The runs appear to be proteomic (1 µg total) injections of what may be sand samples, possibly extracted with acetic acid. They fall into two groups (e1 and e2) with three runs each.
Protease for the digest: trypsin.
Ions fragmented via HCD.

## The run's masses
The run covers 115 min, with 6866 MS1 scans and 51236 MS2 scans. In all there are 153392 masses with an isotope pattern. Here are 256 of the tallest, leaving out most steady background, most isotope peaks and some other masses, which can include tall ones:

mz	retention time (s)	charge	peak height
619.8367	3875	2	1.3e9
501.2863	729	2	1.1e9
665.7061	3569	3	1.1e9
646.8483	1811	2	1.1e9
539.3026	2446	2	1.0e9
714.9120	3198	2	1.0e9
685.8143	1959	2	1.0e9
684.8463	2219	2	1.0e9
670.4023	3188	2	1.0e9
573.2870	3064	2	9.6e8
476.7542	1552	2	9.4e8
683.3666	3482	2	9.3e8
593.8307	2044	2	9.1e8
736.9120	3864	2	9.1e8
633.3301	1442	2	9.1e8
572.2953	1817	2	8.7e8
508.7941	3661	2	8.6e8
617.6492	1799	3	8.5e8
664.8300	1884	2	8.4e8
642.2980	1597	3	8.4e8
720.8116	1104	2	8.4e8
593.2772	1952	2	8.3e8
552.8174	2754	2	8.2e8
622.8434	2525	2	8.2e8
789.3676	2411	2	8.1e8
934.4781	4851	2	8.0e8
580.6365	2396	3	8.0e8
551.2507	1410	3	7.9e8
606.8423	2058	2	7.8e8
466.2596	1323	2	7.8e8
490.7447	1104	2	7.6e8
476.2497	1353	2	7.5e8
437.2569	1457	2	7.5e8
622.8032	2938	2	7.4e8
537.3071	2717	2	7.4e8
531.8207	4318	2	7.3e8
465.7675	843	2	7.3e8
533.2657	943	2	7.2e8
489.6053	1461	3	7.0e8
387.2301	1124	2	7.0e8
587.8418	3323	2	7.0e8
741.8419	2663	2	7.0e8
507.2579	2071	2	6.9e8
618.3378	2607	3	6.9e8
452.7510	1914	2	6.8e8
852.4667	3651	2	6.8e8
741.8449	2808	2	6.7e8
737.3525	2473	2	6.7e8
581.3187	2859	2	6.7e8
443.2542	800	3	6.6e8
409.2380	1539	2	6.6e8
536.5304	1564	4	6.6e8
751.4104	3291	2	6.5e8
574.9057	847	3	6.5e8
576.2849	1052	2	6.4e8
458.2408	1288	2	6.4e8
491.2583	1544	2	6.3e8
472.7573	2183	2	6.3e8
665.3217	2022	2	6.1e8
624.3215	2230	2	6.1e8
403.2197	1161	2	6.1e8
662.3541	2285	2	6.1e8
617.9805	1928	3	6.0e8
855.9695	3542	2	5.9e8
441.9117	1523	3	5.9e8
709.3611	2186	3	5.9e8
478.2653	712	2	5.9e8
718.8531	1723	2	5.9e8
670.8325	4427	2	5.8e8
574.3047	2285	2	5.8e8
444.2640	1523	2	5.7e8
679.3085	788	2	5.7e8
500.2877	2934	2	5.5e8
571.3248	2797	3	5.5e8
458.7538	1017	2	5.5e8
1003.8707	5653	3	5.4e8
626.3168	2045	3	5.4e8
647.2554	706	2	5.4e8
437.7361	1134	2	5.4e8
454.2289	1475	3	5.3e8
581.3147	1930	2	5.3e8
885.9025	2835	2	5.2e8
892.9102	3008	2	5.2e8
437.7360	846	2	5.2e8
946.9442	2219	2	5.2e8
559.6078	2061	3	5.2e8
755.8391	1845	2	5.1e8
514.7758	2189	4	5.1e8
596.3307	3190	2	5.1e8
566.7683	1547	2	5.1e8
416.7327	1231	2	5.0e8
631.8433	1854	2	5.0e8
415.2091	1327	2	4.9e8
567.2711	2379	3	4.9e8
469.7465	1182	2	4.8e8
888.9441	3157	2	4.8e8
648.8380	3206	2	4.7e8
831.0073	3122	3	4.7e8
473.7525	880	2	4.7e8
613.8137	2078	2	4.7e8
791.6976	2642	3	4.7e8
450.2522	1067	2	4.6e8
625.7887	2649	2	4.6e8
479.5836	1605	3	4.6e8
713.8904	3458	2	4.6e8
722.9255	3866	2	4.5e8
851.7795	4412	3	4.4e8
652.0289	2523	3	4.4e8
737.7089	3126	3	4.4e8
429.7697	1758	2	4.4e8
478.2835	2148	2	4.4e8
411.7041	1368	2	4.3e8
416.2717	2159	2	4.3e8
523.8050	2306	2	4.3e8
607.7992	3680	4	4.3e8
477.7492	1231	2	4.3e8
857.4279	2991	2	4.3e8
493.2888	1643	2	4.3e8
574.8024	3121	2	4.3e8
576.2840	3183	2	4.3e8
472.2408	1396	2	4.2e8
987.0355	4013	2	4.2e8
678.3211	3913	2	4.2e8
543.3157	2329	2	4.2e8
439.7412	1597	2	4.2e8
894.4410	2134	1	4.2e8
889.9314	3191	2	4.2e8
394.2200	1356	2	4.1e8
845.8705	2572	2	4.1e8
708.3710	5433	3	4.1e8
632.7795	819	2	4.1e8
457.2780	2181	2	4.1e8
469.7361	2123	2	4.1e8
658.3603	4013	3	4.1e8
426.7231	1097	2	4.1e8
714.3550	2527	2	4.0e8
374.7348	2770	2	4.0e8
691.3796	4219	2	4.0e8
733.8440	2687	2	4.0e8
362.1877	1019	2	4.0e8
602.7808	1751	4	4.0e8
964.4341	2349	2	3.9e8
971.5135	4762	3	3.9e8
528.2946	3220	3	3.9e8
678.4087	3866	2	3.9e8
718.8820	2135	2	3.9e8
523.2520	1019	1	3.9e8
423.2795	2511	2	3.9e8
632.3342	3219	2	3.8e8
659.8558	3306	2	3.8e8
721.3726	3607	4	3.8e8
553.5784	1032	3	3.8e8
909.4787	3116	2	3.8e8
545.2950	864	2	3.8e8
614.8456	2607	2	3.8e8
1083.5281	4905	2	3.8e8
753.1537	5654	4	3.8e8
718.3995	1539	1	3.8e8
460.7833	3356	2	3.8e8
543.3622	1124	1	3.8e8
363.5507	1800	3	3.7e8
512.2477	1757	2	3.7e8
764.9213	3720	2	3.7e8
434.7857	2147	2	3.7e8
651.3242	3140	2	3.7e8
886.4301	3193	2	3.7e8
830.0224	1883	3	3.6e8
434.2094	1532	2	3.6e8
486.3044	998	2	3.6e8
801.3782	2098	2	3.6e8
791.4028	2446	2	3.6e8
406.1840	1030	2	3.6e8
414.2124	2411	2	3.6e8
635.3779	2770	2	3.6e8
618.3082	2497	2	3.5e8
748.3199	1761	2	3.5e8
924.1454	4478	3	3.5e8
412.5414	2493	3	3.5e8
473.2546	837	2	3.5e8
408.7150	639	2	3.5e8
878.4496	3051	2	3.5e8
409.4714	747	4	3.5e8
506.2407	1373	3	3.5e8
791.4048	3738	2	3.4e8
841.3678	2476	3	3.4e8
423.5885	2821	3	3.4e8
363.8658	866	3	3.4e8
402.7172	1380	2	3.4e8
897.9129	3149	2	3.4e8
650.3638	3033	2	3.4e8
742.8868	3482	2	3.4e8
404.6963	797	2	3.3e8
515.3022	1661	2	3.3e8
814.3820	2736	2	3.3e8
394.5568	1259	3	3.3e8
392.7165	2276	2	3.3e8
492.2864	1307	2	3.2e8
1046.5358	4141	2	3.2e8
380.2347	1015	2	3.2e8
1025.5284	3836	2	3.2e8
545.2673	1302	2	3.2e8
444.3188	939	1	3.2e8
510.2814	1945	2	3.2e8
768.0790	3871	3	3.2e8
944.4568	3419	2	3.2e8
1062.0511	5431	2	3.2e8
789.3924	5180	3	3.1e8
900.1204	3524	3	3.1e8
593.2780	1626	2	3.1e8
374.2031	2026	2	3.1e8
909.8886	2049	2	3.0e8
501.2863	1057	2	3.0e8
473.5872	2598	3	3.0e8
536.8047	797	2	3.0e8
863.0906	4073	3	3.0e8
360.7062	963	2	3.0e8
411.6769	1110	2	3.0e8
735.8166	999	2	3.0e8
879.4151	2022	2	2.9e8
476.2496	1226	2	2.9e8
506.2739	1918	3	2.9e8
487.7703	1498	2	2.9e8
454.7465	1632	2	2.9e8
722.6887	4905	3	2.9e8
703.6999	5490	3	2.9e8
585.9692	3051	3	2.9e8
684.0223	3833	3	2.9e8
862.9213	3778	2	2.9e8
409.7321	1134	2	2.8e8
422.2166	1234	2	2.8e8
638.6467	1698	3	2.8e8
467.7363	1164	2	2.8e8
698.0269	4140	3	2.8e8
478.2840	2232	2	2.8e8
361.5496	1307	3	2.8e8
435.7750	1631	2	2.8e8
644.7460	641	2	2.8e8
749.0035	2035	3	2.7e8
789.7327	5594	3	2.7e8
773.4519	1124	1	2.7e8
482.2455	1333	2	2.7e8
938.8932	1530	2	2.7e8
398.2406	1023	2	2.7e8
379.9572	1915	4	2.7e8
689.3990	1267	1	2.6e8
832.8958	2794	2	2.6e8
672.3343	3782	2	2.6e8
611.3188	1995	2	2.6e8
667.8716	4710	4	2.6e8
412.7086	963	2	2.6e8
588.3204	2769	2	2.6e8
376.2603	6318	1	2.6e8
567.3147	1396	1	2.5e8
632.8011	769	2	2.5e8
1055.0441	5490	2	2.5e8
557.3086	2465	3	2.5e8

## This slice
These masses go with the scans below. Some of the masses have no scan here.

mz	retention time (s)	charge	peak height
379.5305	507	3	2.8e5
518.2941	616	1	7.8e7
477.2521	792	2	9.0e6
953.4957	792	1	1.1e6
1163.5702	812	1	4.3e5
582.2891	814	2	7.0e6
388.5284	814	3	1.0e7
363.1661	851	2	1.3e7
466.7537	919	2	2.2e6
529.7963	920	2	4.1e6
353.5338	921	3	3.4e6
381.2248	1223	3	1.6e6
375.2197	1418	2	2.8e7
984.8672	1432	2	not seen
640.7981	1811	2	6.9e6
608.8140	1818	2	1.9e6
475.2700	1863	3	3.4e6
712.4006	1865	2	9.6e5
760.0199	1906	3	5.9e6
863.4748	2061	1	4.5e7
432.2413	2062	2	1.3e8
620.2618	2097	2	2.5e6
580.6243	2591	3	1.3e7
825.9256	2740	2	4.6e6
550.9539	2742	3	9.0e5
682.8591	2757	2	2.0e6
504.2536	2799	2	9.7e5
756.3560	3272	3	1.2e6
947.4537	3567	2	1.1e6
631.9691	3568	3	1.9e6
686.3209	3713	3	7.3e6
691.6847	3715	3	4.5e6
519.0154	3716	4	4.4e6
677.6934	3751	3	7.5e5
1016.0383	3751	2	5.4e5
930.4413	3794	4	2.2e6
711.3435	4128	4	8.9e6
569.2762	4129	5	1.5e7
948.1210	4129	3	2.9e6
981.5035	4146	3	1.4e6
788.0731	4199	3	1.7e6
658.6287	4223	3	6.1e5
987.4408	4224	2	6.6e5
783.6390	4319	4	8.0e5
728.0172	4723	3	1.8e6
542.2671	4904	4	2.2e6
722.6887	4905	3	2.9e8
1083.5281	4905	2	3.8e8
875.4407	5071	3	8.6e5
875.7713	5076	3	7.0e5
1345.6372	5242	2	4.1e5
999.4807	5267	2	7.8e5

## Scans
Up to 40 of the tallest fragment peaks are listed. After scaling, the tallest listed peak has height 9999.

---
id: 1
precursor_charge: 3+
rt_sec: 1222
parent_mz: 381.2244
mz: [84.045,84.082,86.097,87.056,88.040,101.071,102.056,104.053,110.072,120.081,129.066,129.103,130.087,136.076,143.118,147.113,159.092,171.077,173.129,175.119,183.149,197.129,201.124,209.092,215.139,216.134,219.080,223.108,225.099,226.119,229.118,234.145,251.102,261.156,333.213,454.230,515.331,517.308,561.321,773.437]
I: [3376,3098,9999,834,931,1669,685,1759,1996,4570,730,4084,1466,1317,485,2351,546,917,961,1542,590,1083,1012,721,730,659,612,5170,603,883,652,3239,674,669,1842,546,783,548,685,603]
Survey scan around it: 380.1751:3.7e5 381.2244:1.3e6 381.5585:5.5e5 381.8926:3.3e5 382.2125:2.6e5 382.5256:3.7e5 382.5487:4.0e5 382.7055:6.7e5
Hits:
  NKPLQDIVSK, 0.90
Explained peaks:
86.097  immonium L/I
129.103  y(1)-H2O
84.045  immonium Q-NH3
234.145  y(2)
84.082  immonium K-NH3
147.113  y(1)
333.213  y(3)
101.071  immonium Q
130.087  y(1)-NH3
88.040  immonium D
226.119  b(2)-NH3
87.056  a(1)
215.139  y(4)-NH3^2
561.321  y(5)
216.134  y(2)-H2O
454.230  internal PLQD

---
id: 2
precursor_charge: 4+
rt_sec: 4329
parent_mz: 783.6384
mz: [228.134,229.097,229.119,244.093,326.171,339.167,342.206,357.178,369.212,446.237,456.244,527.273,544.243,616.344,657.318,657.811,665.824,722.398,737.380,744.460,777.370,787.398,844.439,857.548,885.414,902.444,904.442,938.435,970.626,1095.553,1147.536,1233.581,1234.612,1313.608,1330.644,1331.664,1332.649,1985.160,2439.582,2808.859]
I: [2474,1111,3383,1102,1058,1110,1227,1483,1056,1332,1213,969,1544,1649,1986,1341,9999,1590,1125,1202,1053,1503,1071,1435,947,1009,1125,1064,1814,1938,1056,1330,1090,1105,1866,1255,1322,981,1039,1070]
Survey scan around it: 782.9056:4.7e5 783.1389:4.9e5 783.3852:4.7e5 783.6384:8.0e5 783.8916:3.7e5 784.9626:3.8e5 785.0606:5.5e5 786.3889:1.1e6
Hits:
  DILNPVETLTVSETSAEPPSFDGNGINNAK isolated at M+2, 0.90
Explained peaks:
665.824  y(13)^2
229.119  b(2)
228.134  internal LN
657.318  y(13)-NH3^2
1330.644  y(13)
616.344  y(6)
544.243  internal PPSFD
787.398  y(8)
357.178  y(7)-NH3^2
446.237  y(4)
1233.581  y(12)
342.206  b(3)
456.244  b(4)
1313.608  y(13)-NH3
326.171  internal PVE
902.444  y(9)
885.414  y(9)-NH3

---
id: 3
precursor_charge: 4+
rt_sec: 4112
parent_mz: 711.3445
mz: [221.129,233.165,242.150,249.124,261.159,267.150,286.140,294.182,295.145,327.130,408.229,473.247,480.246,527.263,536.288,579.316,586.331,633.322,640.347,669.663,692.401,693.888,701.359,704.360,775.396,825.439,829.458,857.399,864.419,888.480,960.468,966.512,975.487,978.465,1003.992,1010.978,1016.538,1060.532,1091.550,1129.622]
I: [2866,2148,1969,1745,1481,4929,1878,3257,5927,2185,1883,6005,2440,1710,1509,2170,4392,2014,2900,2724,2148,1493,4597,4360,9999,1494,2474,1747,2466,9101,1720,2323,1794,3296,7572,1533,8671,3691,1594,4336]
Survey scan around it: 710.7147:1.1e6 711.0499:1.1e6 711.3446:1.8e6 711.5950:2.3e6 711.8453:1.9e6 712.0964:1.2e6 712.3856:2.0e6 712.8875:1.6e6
Hits:
  STNGDTFLGGEDFDHALVHHLVGEFK, 0.90
Explained peaks:
1003.992  y(18)^2
1060.532  y(19)^2
294.182  y(2)
669.663  y(18)^3
829.458  y(7)
480.246  y(4)
966.512  y(8)
579.316  y(5)
692.401  y(6)
975.487  y(17)^2
693.888  y(12)^2
Likely also present: GIDVQQVSLVINYDLPSNR (3+, m/z 710.71): b(3) 286.140, y(4) 473.247, y(5) 586.331, y(6) 701.359, y(7) 864.419, y(8) 978.465, y(9) 1091.550

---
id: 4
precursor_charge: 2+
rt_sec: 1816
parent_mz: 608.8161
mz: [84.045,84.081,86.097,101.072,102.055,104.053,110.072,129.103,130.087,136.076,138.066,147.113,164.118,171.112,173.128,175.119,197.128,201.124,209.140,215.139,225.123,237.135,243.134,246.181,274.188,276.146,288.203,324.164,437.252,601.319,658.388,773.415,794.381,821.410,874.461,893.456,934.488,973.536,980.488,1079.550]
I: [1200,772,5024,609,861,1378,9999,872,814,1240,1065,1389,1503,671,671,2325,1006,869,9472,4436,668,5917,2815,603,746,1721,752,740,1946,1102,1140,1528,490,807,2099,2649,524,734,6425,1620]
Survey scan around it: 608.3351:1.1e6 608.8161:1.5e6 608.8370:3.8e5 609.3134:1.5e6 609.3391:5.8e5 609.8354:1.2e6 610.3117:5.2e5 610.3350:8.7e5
Hits:
  HVSPMIDYVR, 0.90
Explained peaks:
110.072  immonium H
209.140  a(2)
980.488  y(8)
237.135  b(2)
86.097  immonium L/I
893.456  y(7)
175.119  y(1)
437.252  y(3)
1079.550  y(9)
104.053  immonium M
136.076  immonium Y
274.188  y(2)
324.164  b(3)
Likely also present: ELVTDGNQLVK (2+, m/z 608.34): y(1) 147.113, b(2) 243.134, y(2) 246.181, y(6) 658.388, y(7) 773.415, y(8) 874.461, y(9) 973.536

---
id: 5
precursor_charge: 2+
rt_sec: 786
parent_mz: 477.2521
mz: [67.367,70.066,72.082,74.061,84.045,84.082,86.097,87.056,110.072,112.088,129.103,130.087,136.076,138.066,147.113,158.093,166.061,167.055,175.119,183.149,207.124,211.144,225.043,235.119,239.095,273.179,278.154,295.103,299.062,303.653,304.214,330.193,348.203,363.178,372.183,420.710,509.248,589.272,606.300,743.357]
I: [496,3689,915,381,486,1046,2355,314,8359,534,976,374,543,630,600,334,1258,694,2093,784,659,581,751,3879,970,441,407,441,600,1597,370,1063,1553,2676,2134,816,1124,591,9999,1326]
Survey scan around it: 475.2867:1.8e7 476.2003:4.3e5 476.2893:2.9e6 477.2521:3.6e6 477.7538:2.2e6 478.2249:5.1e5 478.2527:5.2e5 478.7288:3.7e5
Hits:
  LPHPGYNR, 0.99
Explained peaks:
606.300  y(5)
110.072  immonium H
235.119  internal PH
70.066  immonium P
86.097  immonium L/I
372.183  y(6)^2
175.119  y(1)
303.653  y(5)^2
348.203  b(3)
743.357  y(6)
509.248  y(4)
330.193  b(3)-H2O
420.710  y(7)^2
183.149  a(2)
207.124  internal PH-CO
589.272  y(5)-NH3
211.144  b(2)
136.076  immonium Y
112.088  immonium R-NH3
158.093  y(1)-NH3
87.056  immonium N

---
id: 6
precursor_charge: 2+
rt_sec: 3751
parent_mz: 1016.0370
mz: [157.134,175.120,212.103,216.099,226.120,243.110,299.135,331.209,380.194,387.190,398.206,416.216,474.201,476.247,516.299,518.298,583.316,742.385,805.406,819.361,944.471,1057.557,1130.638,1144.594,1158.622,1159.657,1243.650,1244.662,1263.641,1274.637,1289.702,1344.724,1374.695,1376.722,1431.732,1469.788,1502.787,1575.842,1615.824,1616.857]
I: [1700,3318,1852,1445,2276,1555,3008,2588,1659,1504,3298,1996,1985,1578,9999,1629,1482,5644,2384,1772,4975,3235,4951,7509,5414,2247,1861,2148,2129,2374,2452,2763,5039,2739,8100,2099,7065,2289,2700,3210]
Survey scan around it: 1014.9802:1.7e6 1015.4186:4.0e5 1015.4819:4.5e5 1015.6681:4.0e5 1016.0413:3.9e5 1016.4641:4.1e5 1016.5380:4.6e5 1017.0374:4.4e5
Hits:
  ATGSVIAGTN[Deamidated]GTSNGLIPMLR, 0.85
Explained peaks:
516.299  y(4)
1431.732  y(14)
1502.787  y(15)
1158.622  y(11)
1374.695  y(13)
175.120  y(1)
398.206  b(5)-H2O
299.135  b(4)-H2O
1615.824  y(16)
416.216  b(5)
212.103  b(3)-H2O

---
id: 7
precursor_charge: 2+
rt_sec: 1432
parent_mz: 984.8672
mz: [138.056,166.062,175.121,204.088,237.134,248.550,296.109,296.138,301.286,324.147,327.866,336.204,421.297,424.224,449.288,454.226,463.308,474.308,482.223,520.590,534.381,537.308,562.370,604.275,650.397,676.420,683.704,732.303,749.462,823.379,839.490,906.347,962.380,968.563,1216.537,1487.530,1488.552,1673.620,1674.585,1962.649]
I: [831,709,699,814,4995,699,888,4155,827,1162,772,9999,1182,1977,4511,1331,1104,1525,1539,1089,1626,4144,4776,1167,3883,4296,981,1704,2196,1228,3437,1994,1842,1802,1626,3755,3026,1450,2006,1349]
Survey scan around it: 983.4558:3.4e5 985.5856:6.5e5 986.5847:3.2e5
Hits:
  TGHWSYC[Carbamidomethyl]DDDEC[Carbamidomethyl]GPNR, 0.90
Explained peaks:
296.138  b(3)
1487.530  y(12)
962.380  y(8)
732.303  b(6)
482.223  b(4)
1673.620  y(13)
454.226  a(4)
175.121  y(1)

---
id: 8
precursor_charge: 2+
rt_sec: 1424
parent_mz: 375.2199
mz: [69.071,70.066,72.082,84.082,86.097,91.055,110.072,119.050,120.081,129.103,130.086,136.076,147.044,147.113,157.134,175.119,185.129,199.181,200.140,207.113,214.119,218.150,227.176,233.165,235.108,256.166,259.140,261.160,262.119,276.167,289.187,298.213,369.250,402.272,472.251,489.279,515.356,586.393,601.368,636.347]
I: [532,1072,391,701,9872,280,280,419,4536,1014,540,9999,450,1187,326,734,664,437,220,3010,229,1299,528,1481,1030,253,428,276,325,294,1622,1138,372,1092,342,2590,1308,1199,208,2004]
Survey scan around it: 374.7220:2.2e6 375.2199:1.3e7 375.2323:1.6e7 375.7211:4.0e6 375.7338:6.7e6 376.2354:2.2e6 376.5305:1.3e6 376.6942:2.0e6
Hits: no peptide assigned

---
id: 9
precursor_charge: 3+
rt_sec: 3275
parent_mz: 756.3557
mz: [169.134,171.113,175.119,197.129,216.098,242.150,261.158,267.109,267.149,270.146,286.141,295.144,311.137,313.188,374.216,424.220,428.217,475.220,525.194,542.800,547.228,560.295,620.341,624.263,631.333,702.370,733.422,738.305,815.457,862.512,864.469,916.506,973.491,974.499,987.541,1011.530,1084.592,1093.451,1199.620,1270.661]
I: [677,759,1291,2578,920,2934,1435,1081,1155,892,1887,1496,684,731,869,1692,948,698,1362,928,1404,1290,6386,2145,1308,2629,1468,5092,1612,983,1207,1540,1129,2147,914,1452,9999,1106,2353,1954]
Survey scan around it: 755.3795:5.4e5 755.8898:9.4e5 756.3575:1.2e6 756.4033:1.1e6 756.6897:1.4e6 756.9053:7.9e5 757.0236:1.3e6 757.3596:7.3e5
Hits:
  HEEEVNPSNGYFMIPVYNK, 0.99
Explained peaks:
620.341  y(5)
738.305  b(6)
624.263  b(5)
424.220  y(3)
733.422  y(6)
1011.530  y(8)
261.158  y(2)
547.228  b(10)^2
525.194  b(4)
864.469  y(7)
1093.451  b(10)
267.109  b(2)
Likely also present: AAVADPATLAAWAQR (2+, m/z 756.40): y(1) 175.119, b(3) 242.150, b(4) 313.188, y(3) 374.216, b(5) 428.217, y(4) 560.295, y(5) 631.333, y(6) 702.370, y(7) 815.457, y(8) 916.506, y(9) 987.541, y(10) 1084.592, y(11) 1199.620, y(12) 1270.661

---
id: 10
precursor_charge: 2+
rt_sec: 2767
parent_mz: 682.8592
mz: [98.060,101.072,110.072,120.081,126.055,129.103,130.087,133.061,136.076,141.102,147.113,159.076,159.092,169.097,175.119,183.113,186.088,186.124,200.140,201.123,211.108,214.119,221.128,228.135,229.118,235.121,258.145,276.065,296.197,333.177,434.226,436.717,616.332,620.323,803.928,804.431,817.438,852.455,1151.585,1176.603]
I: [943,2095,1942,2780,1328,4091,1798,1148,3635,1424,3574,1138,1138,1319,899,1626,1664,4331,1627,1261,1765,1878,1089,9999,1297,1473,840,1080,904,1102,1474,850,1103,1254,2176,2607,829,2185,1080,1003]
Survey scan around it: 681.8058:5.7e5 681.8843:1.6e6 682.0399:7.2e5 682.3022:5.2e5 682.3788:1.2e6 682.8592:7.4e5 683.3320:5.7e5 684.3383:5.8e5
Hits:
  NVTYQEIVEAAK, 0.60
Explained peaks:
186.124  a(2)
129.103  y(1)-H2O
136.076  immonium Y
147.113  y(1)
101.072  immonium Q
214.119  b(2)
130.087  y(1)-NH3
200.140  y(2)-H2O
201.123  y(2)-NH3
1151.585  y(10)
Likely also present: INIPPPHVTNEVISVTGEK (3+, m/z 682.04): b(2) 228.135, y(3) 333.177, y(4) 434.226, y(6) 620.323, y(11) 1176.603

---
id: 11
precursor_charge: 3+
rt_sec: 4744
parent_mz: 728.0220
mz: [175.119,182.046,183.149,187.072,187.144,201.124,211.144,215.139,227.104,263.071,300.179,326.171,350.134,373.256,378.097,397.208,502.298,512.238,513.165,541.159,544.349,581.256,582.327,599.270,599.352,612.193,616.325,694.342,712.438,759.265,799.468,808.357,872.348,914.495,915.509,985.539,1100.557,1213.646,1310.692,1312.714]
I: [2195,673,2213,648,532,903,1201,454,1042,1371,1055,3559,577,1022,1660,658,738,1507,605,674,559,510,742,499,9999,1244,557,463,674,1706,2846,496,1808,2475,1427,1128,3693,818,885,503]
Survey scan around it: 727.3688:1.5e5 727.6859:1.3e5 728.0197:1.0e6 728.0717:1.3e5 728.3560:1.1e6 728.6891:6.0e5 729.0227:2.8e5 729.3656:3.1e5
Hits:
  DM[Oxidation]DYAFLPIDADSIPEVVR, 0.99
Explained peaks:
599.352  y(5)
1100.557  y(10)
326.171  internal PID
799.468  y(7)
914.495  y(8)
183.149  internal LP-CO
175.119  y(1)
872.348  b(7)
759.265  b(6)
378.097  b(3)
512.238  internal PIDAD
263.071  b(2)
612.193  b(5)
211.144  internal LP
985.539  y(9)
300.179  y(5)^2
227.104  internal PE
373.256  y(3)
201.124  internal SI
1310.692  y(12)
1213.646  y(11)
582.327  y(5)-NH3
502.298  y(4)
541.159  b(4)
712.438  y(6)
397.208  internal PIDA
187.072  internal DA
513.165  a(4)
350.134  internal DYA
599.270  internal PIDADS
808.357  b(7)-CH4SO

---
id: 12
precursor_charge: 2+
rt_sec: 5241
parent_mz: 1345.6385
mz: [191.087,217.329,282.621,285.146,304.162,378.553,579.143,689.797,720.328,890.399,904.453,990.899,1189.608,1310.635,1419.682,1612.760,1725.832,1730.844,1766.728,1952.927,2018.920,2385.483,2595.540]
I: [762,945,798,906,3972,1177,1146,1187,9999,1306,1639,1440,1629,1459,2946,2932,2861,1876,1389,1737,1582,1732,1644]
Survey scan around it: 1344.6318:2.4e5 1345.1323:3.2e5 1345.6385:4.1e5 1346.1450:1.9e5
Hits: no confident match

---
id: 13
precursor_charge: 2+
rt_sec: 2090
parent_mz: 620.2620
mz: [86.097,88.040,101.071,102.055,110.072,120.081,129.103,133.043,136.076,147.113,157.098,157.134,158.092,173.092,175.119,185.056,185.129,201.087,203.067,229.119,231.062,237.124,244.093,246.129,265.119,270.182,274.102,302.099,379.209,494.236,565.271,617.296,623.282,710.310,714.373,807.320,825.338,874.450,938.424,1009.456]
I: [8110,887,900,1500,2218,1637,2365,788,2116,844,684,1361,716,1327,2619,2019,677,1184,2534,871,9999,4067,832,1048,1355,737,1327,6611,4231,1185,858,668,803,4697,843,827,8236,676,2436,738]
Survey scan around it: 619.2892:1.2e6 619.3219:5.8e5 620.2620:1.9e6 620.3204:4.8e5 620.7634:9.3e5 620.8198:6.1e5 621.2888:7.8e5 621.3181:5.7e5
Hits:
  DDALDSEDFGR, 0.99
Explained peaks:
231.062  b(2)
825.338  y(7)
86.097  immonium L/I
302.099  b(3)
710.310  y(6)
379.209  y(3)
175.119  y(1)
203.067  a(2)
938.424  y(8)
120.081  immonium F
102.055  immonium E
157.134  internal AL-CO
274.102  a(3)
494.236  y(4)
88.040  a(1)
229.119  internal LD
807.320  y(7)-H2O
623.282  y(5)
1009.456  y(9)
158.092  y(1)-NH3
185.129  internal AL

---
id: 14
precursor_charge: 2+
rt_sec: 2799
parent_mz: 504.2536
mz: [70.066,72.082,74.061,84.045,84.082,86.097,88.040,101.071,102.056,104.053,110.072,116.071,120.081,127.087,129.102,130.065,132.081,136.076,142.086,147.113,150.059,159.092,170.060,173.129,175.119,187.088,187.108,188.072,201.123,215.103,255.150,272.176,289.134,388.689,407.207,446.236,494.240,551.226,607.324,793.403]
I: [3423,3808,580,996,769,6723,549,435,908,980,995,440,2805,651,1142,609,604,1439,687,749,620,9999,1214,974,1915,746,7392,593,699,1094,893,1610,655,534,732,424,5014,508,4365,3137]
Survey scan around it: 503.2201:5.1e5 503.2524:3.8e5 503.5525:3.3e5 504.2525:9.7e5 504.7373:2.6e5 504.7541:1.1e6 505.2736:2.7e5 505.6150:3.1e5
Hits:
  DVWLSTMR, 0.99
Explained peaks:
159.092  immonium W
187.108  a(2)
86.097  immonium L/I
494.240  y(4)
607.324  y(5)
72.082  immonium V
793.403  y(6)
175.119  y(1)
215.103  b(2)
104.053  immonium M
173.129  internal LS-CO
407.207  y(3)
201.123  internal LS
289.134  y(2)-NH3
74.061  immonium T
88.040  a(1)
388.689  y(6)-NH3^2

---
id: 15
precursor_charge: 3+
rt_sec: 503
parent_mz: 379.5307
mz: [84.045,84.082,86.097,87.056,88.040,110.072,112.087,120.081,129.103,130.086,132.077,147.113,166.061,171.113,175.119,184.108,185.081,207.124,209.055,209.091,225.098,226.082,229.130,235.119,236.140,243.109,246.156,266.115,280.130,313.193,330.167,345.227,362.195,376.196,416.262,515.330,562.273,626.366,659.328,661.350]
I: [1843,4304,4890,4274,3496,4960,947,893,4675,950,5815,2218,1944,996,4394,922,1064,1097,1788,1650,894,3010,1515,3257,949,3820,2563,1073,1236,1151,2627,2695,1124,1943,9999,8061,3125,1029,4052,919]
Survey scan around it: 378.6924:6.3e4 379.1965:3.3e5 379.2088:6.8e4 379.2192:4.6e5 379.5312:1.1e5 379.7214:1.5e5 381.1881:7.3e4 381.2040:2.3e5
Hits:
  NKPHPWNSR isolated at M+1, 0.95
Explained peaks:
110.072  immonium H
175.119  y(1)
84.082  immonium K-NH3
87.056  a(1)
659.328  y(5)
562.273  y(4)
330.167  y(5)^2
376.196  y(3)
112.087  immonium R-NH3

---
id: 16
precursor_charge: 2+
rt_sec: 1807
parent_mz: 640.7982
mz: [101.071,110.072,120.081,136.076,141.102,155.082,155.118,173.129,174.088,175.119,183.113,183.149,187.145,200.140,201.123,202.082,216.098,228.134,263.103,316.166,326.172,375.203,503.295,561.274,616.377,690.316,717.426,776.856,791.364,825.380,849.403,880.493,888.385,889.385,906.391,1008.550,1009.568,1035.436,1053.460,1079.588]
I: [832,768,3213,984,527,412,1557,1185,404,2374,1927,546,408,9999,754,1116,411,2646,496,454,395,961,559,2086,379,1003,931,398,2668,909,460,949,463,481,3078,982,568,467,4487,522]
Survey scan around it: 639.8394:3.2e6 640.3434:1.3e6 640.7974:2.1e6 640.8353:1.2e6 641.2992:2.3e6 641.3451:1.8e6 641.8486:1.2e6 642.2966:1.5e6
Hits:
  NLFDTESNANR, 0.99
Explained peaks:
200.140  a(2)
1053.460  y(9)
120.081  immonium F
906.391  y(8)
791.364  y(7)
228.134  b(2)
175.119  y(1)
561.274  y(5)
202.082  internal SN
690.316  y(6)
375.203  b(3)
263.103  internal FD
889.385  y(8)-H2O+i
888.385  y(8)-H2O
174.088  internal SN-CO

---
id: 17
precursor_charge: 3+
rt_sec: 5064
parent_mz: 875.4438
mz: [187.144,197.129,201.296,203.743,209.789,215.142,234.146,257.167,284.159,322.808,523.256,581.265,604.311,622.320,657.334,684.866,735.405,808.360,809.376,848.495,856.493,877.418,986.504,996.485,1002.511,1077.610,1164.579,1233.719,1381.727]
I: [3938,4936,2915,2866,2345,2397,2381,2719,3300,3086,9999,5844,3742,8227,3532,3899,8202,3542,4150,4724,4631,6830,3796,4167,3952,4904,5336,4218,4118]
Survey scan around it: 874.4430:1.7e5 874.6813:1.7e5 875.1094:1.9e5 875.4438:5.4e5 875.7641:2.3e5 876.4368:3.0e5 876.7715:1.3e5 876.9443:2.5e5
Hits:
  GTLTMC[Carbamidomethyl]GGPPPSSFGVTQLIVSAMSK isolated at M+1, 0.60
Explained peaks:
523.256  y(5)
622.320  y(6)
735.405  y(7)
1077.610  y(10)
848.495  y(8)
604.311  y(6)-H2O
234.146  y(2)

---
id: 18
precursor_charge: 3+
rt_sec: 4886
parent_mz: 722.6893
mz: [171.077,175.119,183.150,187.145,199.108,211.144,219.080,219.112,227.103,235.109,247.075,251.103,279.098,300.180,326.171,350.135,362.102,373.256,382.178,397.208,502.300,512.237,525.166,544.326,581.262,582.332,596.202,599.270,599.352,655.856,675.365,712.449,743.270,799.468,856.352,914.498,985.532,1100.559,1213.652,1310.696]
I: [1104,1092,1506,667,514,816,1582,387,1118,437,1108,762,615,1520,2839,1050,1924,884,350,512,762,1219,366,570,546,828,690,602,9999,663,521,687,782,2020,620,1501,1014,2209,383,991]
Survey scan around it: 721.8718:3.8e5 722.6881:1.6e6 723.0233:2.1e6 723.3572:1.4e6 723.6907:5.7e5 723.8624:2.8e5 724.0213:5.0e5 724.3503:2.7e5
Against scan 11, the neutral mass is about 16.00 Da lighter. Shared peaks include scan 11's y(5), y(5)^2, y(7), y(8), y(9), y(10), y(11) and y(12). Shifted by that mass: scan 11's b(2) to 247.075, b(3) to 362.102, b(4) to 525.166, b(5) to 596.202, b(6) to 743.270.
Hits:
  DMDYAFLPIDADSIPEVVR, 0.99
Explained peaks:
599.352  y(5)
326.171  internal PID
1100.559  y(10)
799.468  y(7)
362.102  b(3)
219.080  a(2)
300.180  y(5)^2
183.150  internal LP-CO
914.498  y(8)
512.237  internal PIDAD
227.103  internal PE
247.075  b(2)
175.119  y(1)
350.135  internal DYA
985.532  y(9)
1310.696  y(12)
373.256  y(3)
211.144  internal LP
743.270  b(6)
251.103  internal DY-CO
502.300  y(4)
596.202  b(5)
655.856  y(12)^2
856.352  b(7)
279.098  internal DY
599.270  internal PIDADS
199.108  internal PE-CO
397.208  internal PIDA
235.109  internal YA
219.112  internal AF
1213.652  y(11)
525.166  b(4)
382.178  internal YAF

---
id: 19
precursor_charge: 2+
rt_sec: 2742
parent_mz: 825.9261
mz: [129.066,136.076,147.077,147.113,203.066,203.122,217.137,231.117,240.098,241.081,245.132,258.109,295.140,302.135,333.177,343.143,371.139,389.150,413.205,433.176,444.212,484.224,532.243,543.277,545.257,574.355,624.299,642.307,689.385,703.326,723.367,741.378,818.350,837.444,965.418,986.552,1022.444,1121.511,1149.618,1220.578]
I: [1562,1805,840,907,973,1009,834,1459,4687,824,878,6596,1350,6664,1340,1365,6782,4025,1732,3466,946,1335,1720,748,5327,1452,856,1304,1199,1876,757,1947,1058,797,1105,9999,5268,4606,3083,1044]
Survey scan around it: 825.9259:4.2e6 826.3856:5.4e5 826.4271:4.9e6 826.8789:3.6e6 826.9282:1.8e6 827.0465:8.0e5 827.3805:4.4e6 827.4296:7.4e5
Hits:
  EQMLYPTVDTQVVK, 0.99
Explained peaks:
986.552  y(9)
371.139  b(3)-H2O
258.109  b(2)
240.098  b(2)-H2O
389.150  b(3)
1149.618  y(10)
136.076  immonium Y
413.205  internal PTVD
574.355  y(5)
484.224  b(4)-H2O
642.307  internal PTVDTQ
689.385  y(6)
444.212  internal VDTQ
147.113  y(1)
245.132  internal ML
217.137  internal ML-CO
241.081  b(2)-NH3

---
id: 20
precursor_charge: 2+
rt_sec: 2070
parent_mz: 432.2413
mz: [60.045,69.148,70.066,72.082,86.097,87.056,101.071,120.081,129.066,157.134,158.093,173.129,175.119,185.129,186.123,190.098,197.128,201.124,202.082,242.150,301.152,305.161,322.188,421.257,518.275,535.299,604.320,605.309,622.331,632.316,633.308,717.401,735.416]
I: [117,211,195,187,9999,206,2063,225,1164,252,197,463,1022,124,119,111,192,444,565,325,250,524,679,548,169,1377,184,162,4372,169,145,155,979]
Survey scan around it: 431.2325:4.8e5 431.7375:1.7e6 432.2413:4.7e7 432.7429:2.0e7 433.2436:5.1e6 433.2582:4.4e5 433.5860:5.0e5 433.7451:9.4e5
Hits:
  GALSNVFR, 0.99
Explained peaks:
86.097  immonium L/I
622.331  y(5)
101.071  a(2)
535.299  y(4)
129.066  b(2)
175.119  y(1)
735.416  y(6)
322.188  y(2)
202.082  internal SN
421.257  y(3)
305.161  y(2)-NH3
173.129  internal LS-CO
201.124  internal LS
242.150  b(3)
157.134  internal AL-CO
301.152  internal SNV
120.081  immonium F
87.056  immonium N
158.093  y(1)-NH3
72.082  immonium V
604.320  y(5)-H2O
518.275  y(4)-NH3
605.309  y(5)-NH3
717.401  y(6)-H2O
185.129  internal AL
60.045  immonium S

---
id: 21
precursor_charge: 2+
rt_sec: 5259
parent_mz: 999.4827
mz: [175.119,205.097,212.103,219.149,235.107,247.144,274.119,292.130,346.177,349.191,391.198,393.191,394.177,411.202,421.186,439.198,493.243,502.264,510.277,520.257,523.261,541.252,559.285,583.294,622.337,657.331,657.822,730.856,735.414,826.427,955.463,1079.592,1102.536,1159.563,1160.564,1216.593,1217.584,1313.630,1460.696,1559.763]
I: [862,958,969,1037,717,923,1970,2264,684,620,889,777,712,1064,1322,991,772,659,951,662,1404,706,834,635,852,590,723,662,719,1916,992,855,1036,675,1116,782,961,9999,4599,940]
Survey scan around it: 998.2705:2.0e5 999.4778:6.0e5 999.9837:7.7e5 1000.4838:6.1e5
Hits:
  FGSFVFPNFESGVNFFR, 0.99
Explained peaks:
1313.630  y(11)
1460.696  y(12)
292.130  b(3)
274.119  b(3)-H2O
826.427  y(7)
421.186  b(4)-H2O
411.202  a(4)
219.149  internal FV-CO
1102.536  y(9)
955.463  y(8)
439.198  b(4)
212.103  internal PN
205.097  b(2)
1559.763  y(13)
247.144  internal FV
391.198  internal GSFV
175.119  y(1)
235.107  internal SF
520.257  b(5)-H2O
730.856  y(12)^2
583.294  y(4)

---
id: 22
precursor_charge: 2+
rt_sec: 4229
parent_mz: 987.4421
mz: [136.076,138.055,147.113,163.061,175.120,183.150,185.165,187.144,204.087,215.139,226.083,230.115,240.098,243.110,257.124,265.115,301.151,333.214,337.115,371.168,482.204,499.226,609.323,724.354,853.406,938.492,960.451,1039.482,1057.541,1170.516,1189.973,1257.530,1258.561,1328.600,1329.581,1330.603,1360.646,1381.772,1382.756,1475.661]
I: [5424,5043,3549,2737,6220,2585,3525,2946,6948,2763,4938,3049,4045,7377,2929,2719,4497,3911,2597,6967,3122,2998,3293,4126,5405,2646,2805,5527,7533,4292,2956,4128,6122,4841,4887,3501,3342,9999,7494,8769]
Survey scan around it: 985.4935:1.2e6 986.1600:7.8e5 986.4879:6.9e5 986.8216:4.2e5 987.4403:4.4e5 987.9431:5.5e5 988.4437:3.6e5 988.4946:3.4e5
Hits:
  NQQQFASMWEDFESVK, 0.99
Explained peaks:
1475.661  y(12)
243.110  b(2)
371.168  b(3)
1039.482  y(8)
853.406  y(7)
226.083  b(2)-NH3
1328.600  y(11)
1170.516  y(9)
1257.530  y(10)
724.354  y(6)
333.214  y(3)
147.113  y(1)
609.323  y(5)
482.204  b(4)-NH3
499.226  b(4)
257.124  internal QQ

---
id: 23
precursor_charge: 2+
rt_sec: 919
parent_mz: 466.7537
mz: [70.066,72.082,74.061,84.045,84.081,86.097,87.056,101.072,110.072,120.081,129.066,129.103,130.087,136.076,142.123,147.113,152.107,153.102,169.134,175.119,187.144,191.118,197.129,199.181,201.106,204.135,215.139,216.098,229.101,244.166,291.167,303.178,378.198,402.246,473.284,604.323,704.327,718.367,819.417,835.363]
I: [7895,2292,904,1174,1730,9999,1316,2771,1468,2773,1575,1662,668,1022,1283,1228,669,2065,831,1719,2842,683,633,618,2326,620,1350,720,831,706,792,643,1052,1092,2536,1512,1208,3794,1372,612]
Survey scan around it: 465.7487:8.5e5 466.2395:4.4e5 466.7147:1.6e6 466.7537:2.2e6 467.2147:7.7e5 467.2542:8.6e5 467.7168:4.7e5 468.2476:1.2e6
Hits:
  LTNMAVQR, 0.99
Explained peaks:
86.097  immonium L/I
718.367  y(6)
187.144  a(2)
101.072  immonium Q
473.284  y(4)
72.082  immonium V
175.119  y(1)
604.323  y(5)
819.417  y(7)
215.139  b(2)
87.056  immonium N
84.045  immonium Q-NH3
402.246  y(3)
74.061  immonium T
216.098  internal TN
303.178  y(2)
197.129  b(2)-H2O

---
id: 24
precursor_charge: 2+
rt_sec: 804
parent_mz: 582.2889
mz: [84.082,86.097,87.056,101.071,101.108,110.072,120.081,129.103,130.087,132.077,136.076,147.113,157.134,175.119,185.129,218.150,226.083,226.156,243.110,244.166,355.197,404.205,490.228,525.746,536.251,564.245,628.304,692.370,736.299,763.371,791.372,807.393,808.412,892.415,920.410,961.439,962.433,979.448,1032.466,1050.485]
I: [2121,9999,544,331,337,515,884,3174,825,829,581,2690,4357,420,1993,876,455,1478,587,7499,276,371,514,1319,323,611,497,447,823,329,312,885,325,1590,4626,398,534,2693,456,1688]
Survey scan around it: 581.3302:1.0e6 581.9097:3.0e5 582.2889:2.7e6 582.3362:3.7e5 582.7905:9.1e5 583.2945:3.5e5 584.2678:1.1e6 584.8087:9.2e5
Hits:
  LAGDDRYEPK, 0.99
Explained peaks:
86.097  immonium L/I
244.166  y(2)
920.410  b(8)
157.134  a(2)
129.103  y(1)-H2O
979.448  y(8)
147.113  y(1)
84.082  immonium K-NH3
185.129  b(2)
1050.485  y(9)
892.415  a(8)
226.156  y(2)-H2O
525.746  y(9)^2
807.393  y(6)
130.087  y(1)-NH3
564.245  internal DRYE
136.076  immonium Y
490.228  y(8)^2
628.304  b(6)
1032.466  y(9)-H2O
692.370  y(5)
961.439  y(8)-H2O
404.205  y(6)^2
101.108  immonium K
763.371  a(7)
791.372  b(7)
355.197  y(3)-H2O

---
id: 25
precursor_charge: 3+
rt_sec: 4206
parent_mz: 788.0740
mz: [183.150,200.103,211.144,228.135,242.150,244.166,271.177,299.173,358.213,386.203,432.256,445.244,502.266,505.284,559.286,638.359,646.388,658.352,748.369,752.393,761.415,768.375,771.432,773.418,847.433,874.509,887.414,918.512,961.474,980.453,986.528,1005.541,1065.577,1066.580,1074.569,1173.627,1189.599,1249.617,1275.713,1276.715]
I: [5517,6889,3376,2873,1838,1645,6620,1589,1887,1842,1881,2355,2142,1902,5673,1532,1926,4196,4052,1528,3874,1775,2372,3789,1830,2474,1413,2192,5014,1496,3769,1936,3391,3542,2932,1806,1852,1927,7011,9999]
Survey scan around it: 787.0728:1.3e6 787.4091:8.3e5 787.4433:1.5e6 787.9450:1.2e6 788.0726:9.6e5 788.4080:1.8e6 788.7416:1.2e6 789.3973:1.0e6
Hits:
  GEGGISVTYDPIVLNVNNMELK, 0.60
Explained peaks:
961.474  y(8)
748.369  y(6)
1074.569  y(9)
502.266  y(4)-H2O
847.433  y(7)
1173.627  y(10)

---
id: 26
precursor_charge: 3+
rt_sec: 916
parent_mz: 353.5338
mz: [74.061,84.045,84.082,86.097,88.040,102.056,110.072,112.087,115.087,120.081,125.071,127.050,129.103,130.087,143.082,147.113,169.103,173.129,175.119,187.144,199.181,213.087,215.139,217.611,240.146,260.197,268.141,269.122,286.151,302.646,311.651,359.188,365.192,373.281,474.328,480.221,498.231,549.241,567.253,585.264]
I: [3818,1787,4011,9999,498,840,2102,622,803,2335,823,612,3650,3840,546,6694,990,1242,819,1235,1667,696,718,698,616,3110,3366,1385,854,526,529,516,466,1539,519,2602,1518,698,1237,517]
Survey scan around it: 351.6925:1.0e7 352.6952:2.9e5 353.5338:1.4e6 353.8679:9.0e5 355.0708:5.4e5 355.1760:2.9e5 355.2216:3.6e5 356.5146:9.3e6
Hits:
  ERPDSTLIK, 0.99
Explained peaks:
86.097  immonium L/I
147.113  y(1)
84.082  immonium K-NH3
130.087  y(1)-NH3
74.061  y(1)^2
129.103  y(1)-H2O
268.141  b(2)-H2O
260.197  y(2)
480.221  b(4)-H2O
84.045  immonium E-H2O
373.281  y(3)
498.231  b(4)
269.122  b(2)-NH3
567.253  b(5)-H2O
187.144  y(3)^2
286.151  b(2)
102.056  a(1)
215.139  internal TL
213.087  internal PD
112.087  immonium R-NH3
474.328  y(4)
585.264  b(5)
88.040  immonium D
365.192  b(3)-H2O

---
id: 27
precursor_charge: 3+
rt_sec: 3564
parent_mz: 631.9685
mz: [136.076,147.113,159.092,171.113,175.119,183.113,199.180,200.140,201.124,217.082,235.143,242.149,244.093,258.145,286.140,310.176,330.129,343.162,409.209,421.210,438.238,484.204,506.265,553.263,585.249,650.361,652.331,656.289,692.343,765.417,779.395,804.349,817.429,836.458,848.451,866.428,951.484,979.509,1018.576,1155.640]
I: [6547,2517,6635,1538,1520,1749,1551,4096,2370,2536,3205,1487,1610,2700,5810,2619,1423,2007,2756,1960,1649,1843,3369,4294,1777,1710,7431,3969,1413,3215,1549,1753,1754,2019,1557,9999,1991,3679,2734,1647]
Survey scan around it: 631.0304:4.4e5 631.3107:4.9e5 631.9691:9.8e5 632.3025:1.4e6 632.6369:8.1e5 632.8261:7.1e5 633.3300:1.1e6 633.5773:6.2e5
Hits:
  TPEEQAWTDAIVDQYK, 0.99
Explained peaks:
652.331  y(5)
159.092  immonium W
136.076  immonium Y
553.263  y(4)
656.289  b(6)
765.417  y(6)
310.176  y(2)
217.082  internal TD
147.113  y(1)
836.458  y(7)
343.162  internal VDQ
951.484  y(8)
421.210  y(3)-NH3
484.204  internal PEEQ
585.249  b(5)
438.238  y(3)
244.093  internal DQ
171.113  a(2)

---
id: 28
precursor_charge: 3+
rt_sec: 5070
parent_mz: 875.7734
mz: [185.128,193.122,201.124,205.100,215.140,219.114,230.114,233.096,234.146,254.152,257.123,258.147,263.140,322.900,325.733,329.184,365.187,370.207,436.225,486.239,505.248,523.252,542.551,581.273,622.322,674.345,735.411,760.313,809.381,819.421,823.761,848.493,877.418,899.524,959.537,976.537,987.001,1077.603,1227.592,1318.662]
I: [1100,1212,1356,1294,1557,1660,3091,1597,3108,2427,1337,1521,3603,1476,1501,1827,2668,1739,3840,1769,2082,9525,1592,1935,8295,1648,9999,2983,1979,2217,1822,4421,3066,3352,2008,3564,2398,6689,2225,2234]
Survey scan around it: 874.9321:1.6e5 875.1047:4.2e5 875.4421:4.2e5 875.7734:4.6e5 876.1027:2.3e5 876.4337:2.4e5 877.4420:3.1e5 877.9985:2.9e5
Hits:
  GTLTMC[Carbamidomethyl]GGPPPSSFGVTQLIVSAMSK isolated at M+2, 0.90
Explained peaks:
735.411  y(7)
523.252  y(5)
622.322  y(6)
1077.603  y(10)
848.493  y(8)
436.225  y(4)
976.537  y(9)
234.146  y(2)
230.114  internal TQ
760.313  b(8)-H2O
365.187  y(3)
254.152  b(3)-H2O
505.248  y(5)-H2O
959.537  y(9)-NH3
329.184  internal VTQ
486.239  b(5)-H2O
233.096  internal TM
215.140  internal TL
258.147  internal GVT
201.124  internal VT
205.100  internal FG

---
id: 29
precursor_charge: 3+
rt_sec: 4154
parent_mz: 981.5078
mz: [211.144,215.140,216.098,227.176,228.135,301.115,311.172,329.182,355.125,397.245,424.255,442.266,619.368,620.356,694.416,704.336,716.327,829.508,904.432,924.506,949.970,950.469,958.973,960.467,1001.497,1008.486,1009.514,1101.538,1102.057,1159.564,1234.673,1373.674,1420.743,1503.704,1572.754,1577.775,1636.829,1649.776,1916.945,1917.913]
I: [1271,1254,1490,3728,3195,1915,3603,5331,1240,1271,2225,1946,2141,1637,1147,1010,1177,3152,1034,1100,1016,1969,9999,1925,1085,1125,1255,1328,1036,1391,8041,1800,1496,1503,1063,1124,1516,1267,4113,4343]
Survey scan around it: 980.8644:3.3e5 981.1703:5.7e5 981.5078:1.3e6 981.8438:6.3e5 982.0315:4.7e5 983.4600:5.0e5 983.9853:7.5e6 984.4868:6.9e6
Hits:
  LNTLLANGEVPGLFEGDEHTTLMTQIK isolated at M+1, 0.75
  LNTLLAN[Deamidated]GEVPGLFEGDEHTTLMTQIK, 0.10
Deamidation and a 13C precursor both add about 1 Da.
Explained peaks, taking the likeliest candidate:
958.973  y(17)^2
329.182  b(3)
1916.945  y(17)
227.176  internal LL
311.172  b(3)-H2O
228.135  b(2)
424.255  b(4)-H2O
950.469  y(17)-NH3^2
442.266  b(4)
301.115  internal NGE
1373.674  y(12)
216.098  internal NT
1101.538  y(20)^2
1649.776  y(14)
215.140  internal TL
949.970  y(17)-H2O^2

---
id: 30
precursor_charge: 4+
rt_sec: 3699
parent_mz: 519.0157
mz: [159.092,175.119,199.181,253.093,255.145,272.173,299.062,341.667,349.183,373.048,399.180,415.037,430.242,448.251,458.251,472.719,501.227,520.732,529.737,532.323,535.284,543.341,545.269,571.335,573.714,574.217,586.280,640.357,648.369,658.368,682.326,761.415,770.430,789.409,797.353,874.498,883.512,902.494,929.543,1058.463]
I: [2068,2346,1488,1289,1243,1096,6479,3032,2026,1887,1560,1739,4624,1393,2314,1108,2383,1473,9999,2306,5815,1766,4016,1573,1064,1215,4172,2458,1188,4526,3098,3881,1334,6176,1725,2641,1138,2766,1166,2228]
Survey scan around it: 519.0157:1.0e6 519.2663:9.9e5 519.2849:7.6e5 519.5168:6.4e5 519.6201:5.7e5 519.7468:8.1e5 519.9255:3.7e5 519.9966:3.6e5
Hits:
  RPFGISMLIGGFDHDGTPR, 0.99
Explained peaks:
529.737  y(10)^2
789.409  b(7)
430.242  y(4)
658.368  b(6)
586.280  y(11)^2
545.269  y(5)
761.415  a(7)
682.326  y(6)
341.667  y(6)^2
902.494  b(8)
874.498  a(8)
640.357  b(6)-H2O
501.227  y(9)^2
175.119  y(1)
458.251  b(4)
1058.463  y(10)
543.341  a(5)
797.353  y(7)
571.335  b(5)
399.180  y(7)^2
520.732  y(10)-H2O^2
253.093  internal DH
255.145  y(2)-NH3
472.719  y(8)^2
272.173  y(2)

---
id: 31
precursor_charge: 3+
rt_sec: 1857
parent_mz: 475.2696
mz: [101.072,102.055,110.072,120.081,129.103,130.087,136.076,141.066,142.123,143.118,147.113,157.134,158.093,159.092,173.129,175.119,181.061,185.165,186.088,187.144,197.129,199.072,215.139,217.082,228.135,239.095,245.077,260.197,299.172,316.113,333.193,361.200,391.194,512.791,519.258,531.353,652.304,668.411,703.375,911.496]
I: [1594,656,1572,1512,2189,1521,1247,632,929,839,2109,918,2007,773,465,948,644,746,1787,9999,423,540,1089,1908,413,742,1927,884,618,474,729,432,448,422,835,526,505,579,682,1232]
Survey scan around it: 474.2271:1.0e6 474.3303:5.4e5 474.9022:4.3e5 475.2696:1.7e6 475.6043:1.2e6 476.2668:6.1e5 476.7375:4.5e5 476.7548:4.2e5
Hits:
  TINAINEHASILK, 0.99
Explained peaks:
187.144  y(3)^2
129.103  y(1)-H2O
147.113  y(1)
158.093  internal NA-CO
186.088  internal NA
110.072  immonium H
130.087  y(1)-NH3
911.496  y(8)
215.139  b(2)
260.197  y(2)
102.055  immonium E
299.172  internal INA
668.411  y(6)
531.353  y(5)
197.129  b(2)-H2O
512.791  y(9)^2
228.135  internal IN

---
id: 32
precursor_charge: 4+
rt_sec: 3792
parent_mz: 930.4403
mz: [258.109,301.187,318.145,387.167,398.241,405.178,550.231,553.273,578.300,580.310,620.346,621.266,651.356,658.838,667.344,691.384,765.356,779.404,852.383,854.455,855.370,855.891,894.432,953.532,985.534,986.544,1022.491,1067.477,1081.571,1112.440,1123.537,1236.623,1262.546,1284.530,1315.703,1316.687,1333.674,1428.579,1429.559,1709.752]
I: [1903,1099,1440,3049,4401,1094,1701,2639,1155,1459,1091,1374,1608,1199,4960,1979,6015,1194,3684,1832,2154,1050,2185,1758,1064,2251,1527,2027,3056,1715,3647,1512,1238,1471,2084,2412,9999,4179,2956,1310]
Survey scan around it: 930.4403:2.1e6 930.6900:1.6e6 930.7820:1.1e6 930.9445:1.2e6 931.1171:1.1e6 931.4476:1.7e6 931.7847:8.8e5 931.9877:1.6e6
Hits: unidentified

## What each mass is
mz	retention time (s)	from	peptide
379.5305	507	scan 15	NKPHPWNSR isolated at M+1
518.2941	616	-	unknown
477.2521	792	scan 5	LPHPGYNR
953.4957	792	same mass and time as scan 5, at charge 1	LPHPGYNR
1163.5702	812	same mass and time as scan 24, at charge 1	LAGDDRYEPK
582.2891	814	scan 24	LAGDDRYEPK
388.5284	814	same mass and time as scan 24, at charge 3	LAGDDRYEPK
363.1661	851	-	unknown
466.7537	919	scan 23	LTNMAVQR
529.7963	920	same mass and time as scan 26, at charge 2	ERPDSTLIK
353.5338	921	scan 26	ERPDSTLIK
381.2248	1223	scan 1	NKPLQDIVSK
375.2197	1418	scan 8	unknown
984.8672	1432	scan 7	TGHWSYC[Carbamidomethyl]DDDEC[Carbamidomethyl]GPNR
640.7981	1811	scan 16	NLFDTESNANR
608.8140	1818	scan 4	HVSPMIDYVR
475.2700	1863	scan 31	TINAINEHASILK
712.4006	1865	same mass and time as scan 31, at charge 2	TINAINEHASILK
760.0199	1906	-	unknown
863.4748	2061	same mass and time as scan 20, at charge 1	GALSNVFR
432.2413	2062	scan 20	GALSNVFR
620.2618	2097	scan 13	DDALDSEDFGR
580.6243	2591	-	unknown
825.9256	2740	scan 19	EQMLYPTVDTQVVK
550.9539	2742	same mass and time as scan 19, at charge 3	EQMLYPTVDTQVVK
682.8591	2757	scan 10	NVTYQEIVEAAK (uncertain)
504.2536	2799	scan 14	DVWLSTMR
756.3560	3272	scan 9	HEEEVNPSNGYFMIPVYNK
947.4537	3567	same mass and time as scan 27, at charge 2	TPEEQAWTDAIVDQYK
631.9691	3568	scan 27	TPEEQAWTDAIVDQYK
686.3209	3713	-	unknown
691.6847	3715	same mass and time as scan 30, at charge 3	RPFGISMLIGGFDHDGTPR
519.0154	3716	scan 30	RPFGISMLIGGFDHDGTPR
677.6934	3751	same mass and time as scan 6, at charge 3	ATGSVIAGTN[Deamidated]GTSNGLIPMLR
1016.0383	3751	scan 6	ATGSVIAGTN[Deamidated]GTSNGLIPMLR
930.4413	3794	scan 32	unknown
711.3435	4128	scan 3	STNGDTFLGGEDFDHALVHHLVGEFK
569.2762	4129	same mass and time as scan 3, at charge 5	STNGDTFLGGEDFDHALVHHLVGEFK
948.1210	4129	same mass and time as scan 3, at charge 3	STNGDTFLGGEDFDHALVHHLVGEFK
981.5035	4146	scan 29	LNTLLANGEVPGLFEGDEHTTLMTQIK isolated at M+1 (uncertain)
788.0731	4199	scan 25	GEGGISVTYDPIVLNVNNMELK (uncertain)
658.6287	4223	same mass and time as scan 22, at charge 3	NQQQFASMWEDFESVK
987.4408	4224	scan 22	NQQQFASMWEDFESVK
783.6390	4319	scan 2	DILNPVETLTVSETSAEPPSFDGNGINNAK isolated at M+2
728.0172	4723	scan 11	DM[Oxidation]DYAFLPIDADSIPEVVR
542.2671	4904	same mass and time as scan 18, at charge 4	DMDYAFLPIDADSIPEVVR
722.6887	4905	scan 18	DMDYAFLPIDADSIPEVVR
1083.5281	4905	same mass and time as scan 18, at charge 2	DMDYAFLPIDADSIPEVVR
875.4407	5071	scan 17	GTLTMC[Carbamidomethyl]GGPPPSSFGVTQLIVSAMSK isolated at M+1 (uncertain)
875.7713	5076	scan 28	GTLTMC[Carbamidomethyl]GGPPPSSFGVTQLIVSAMSK isolated at M+2
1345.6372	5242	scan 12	unknown
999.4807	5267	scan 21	FGSFVFPNFESGVNFFR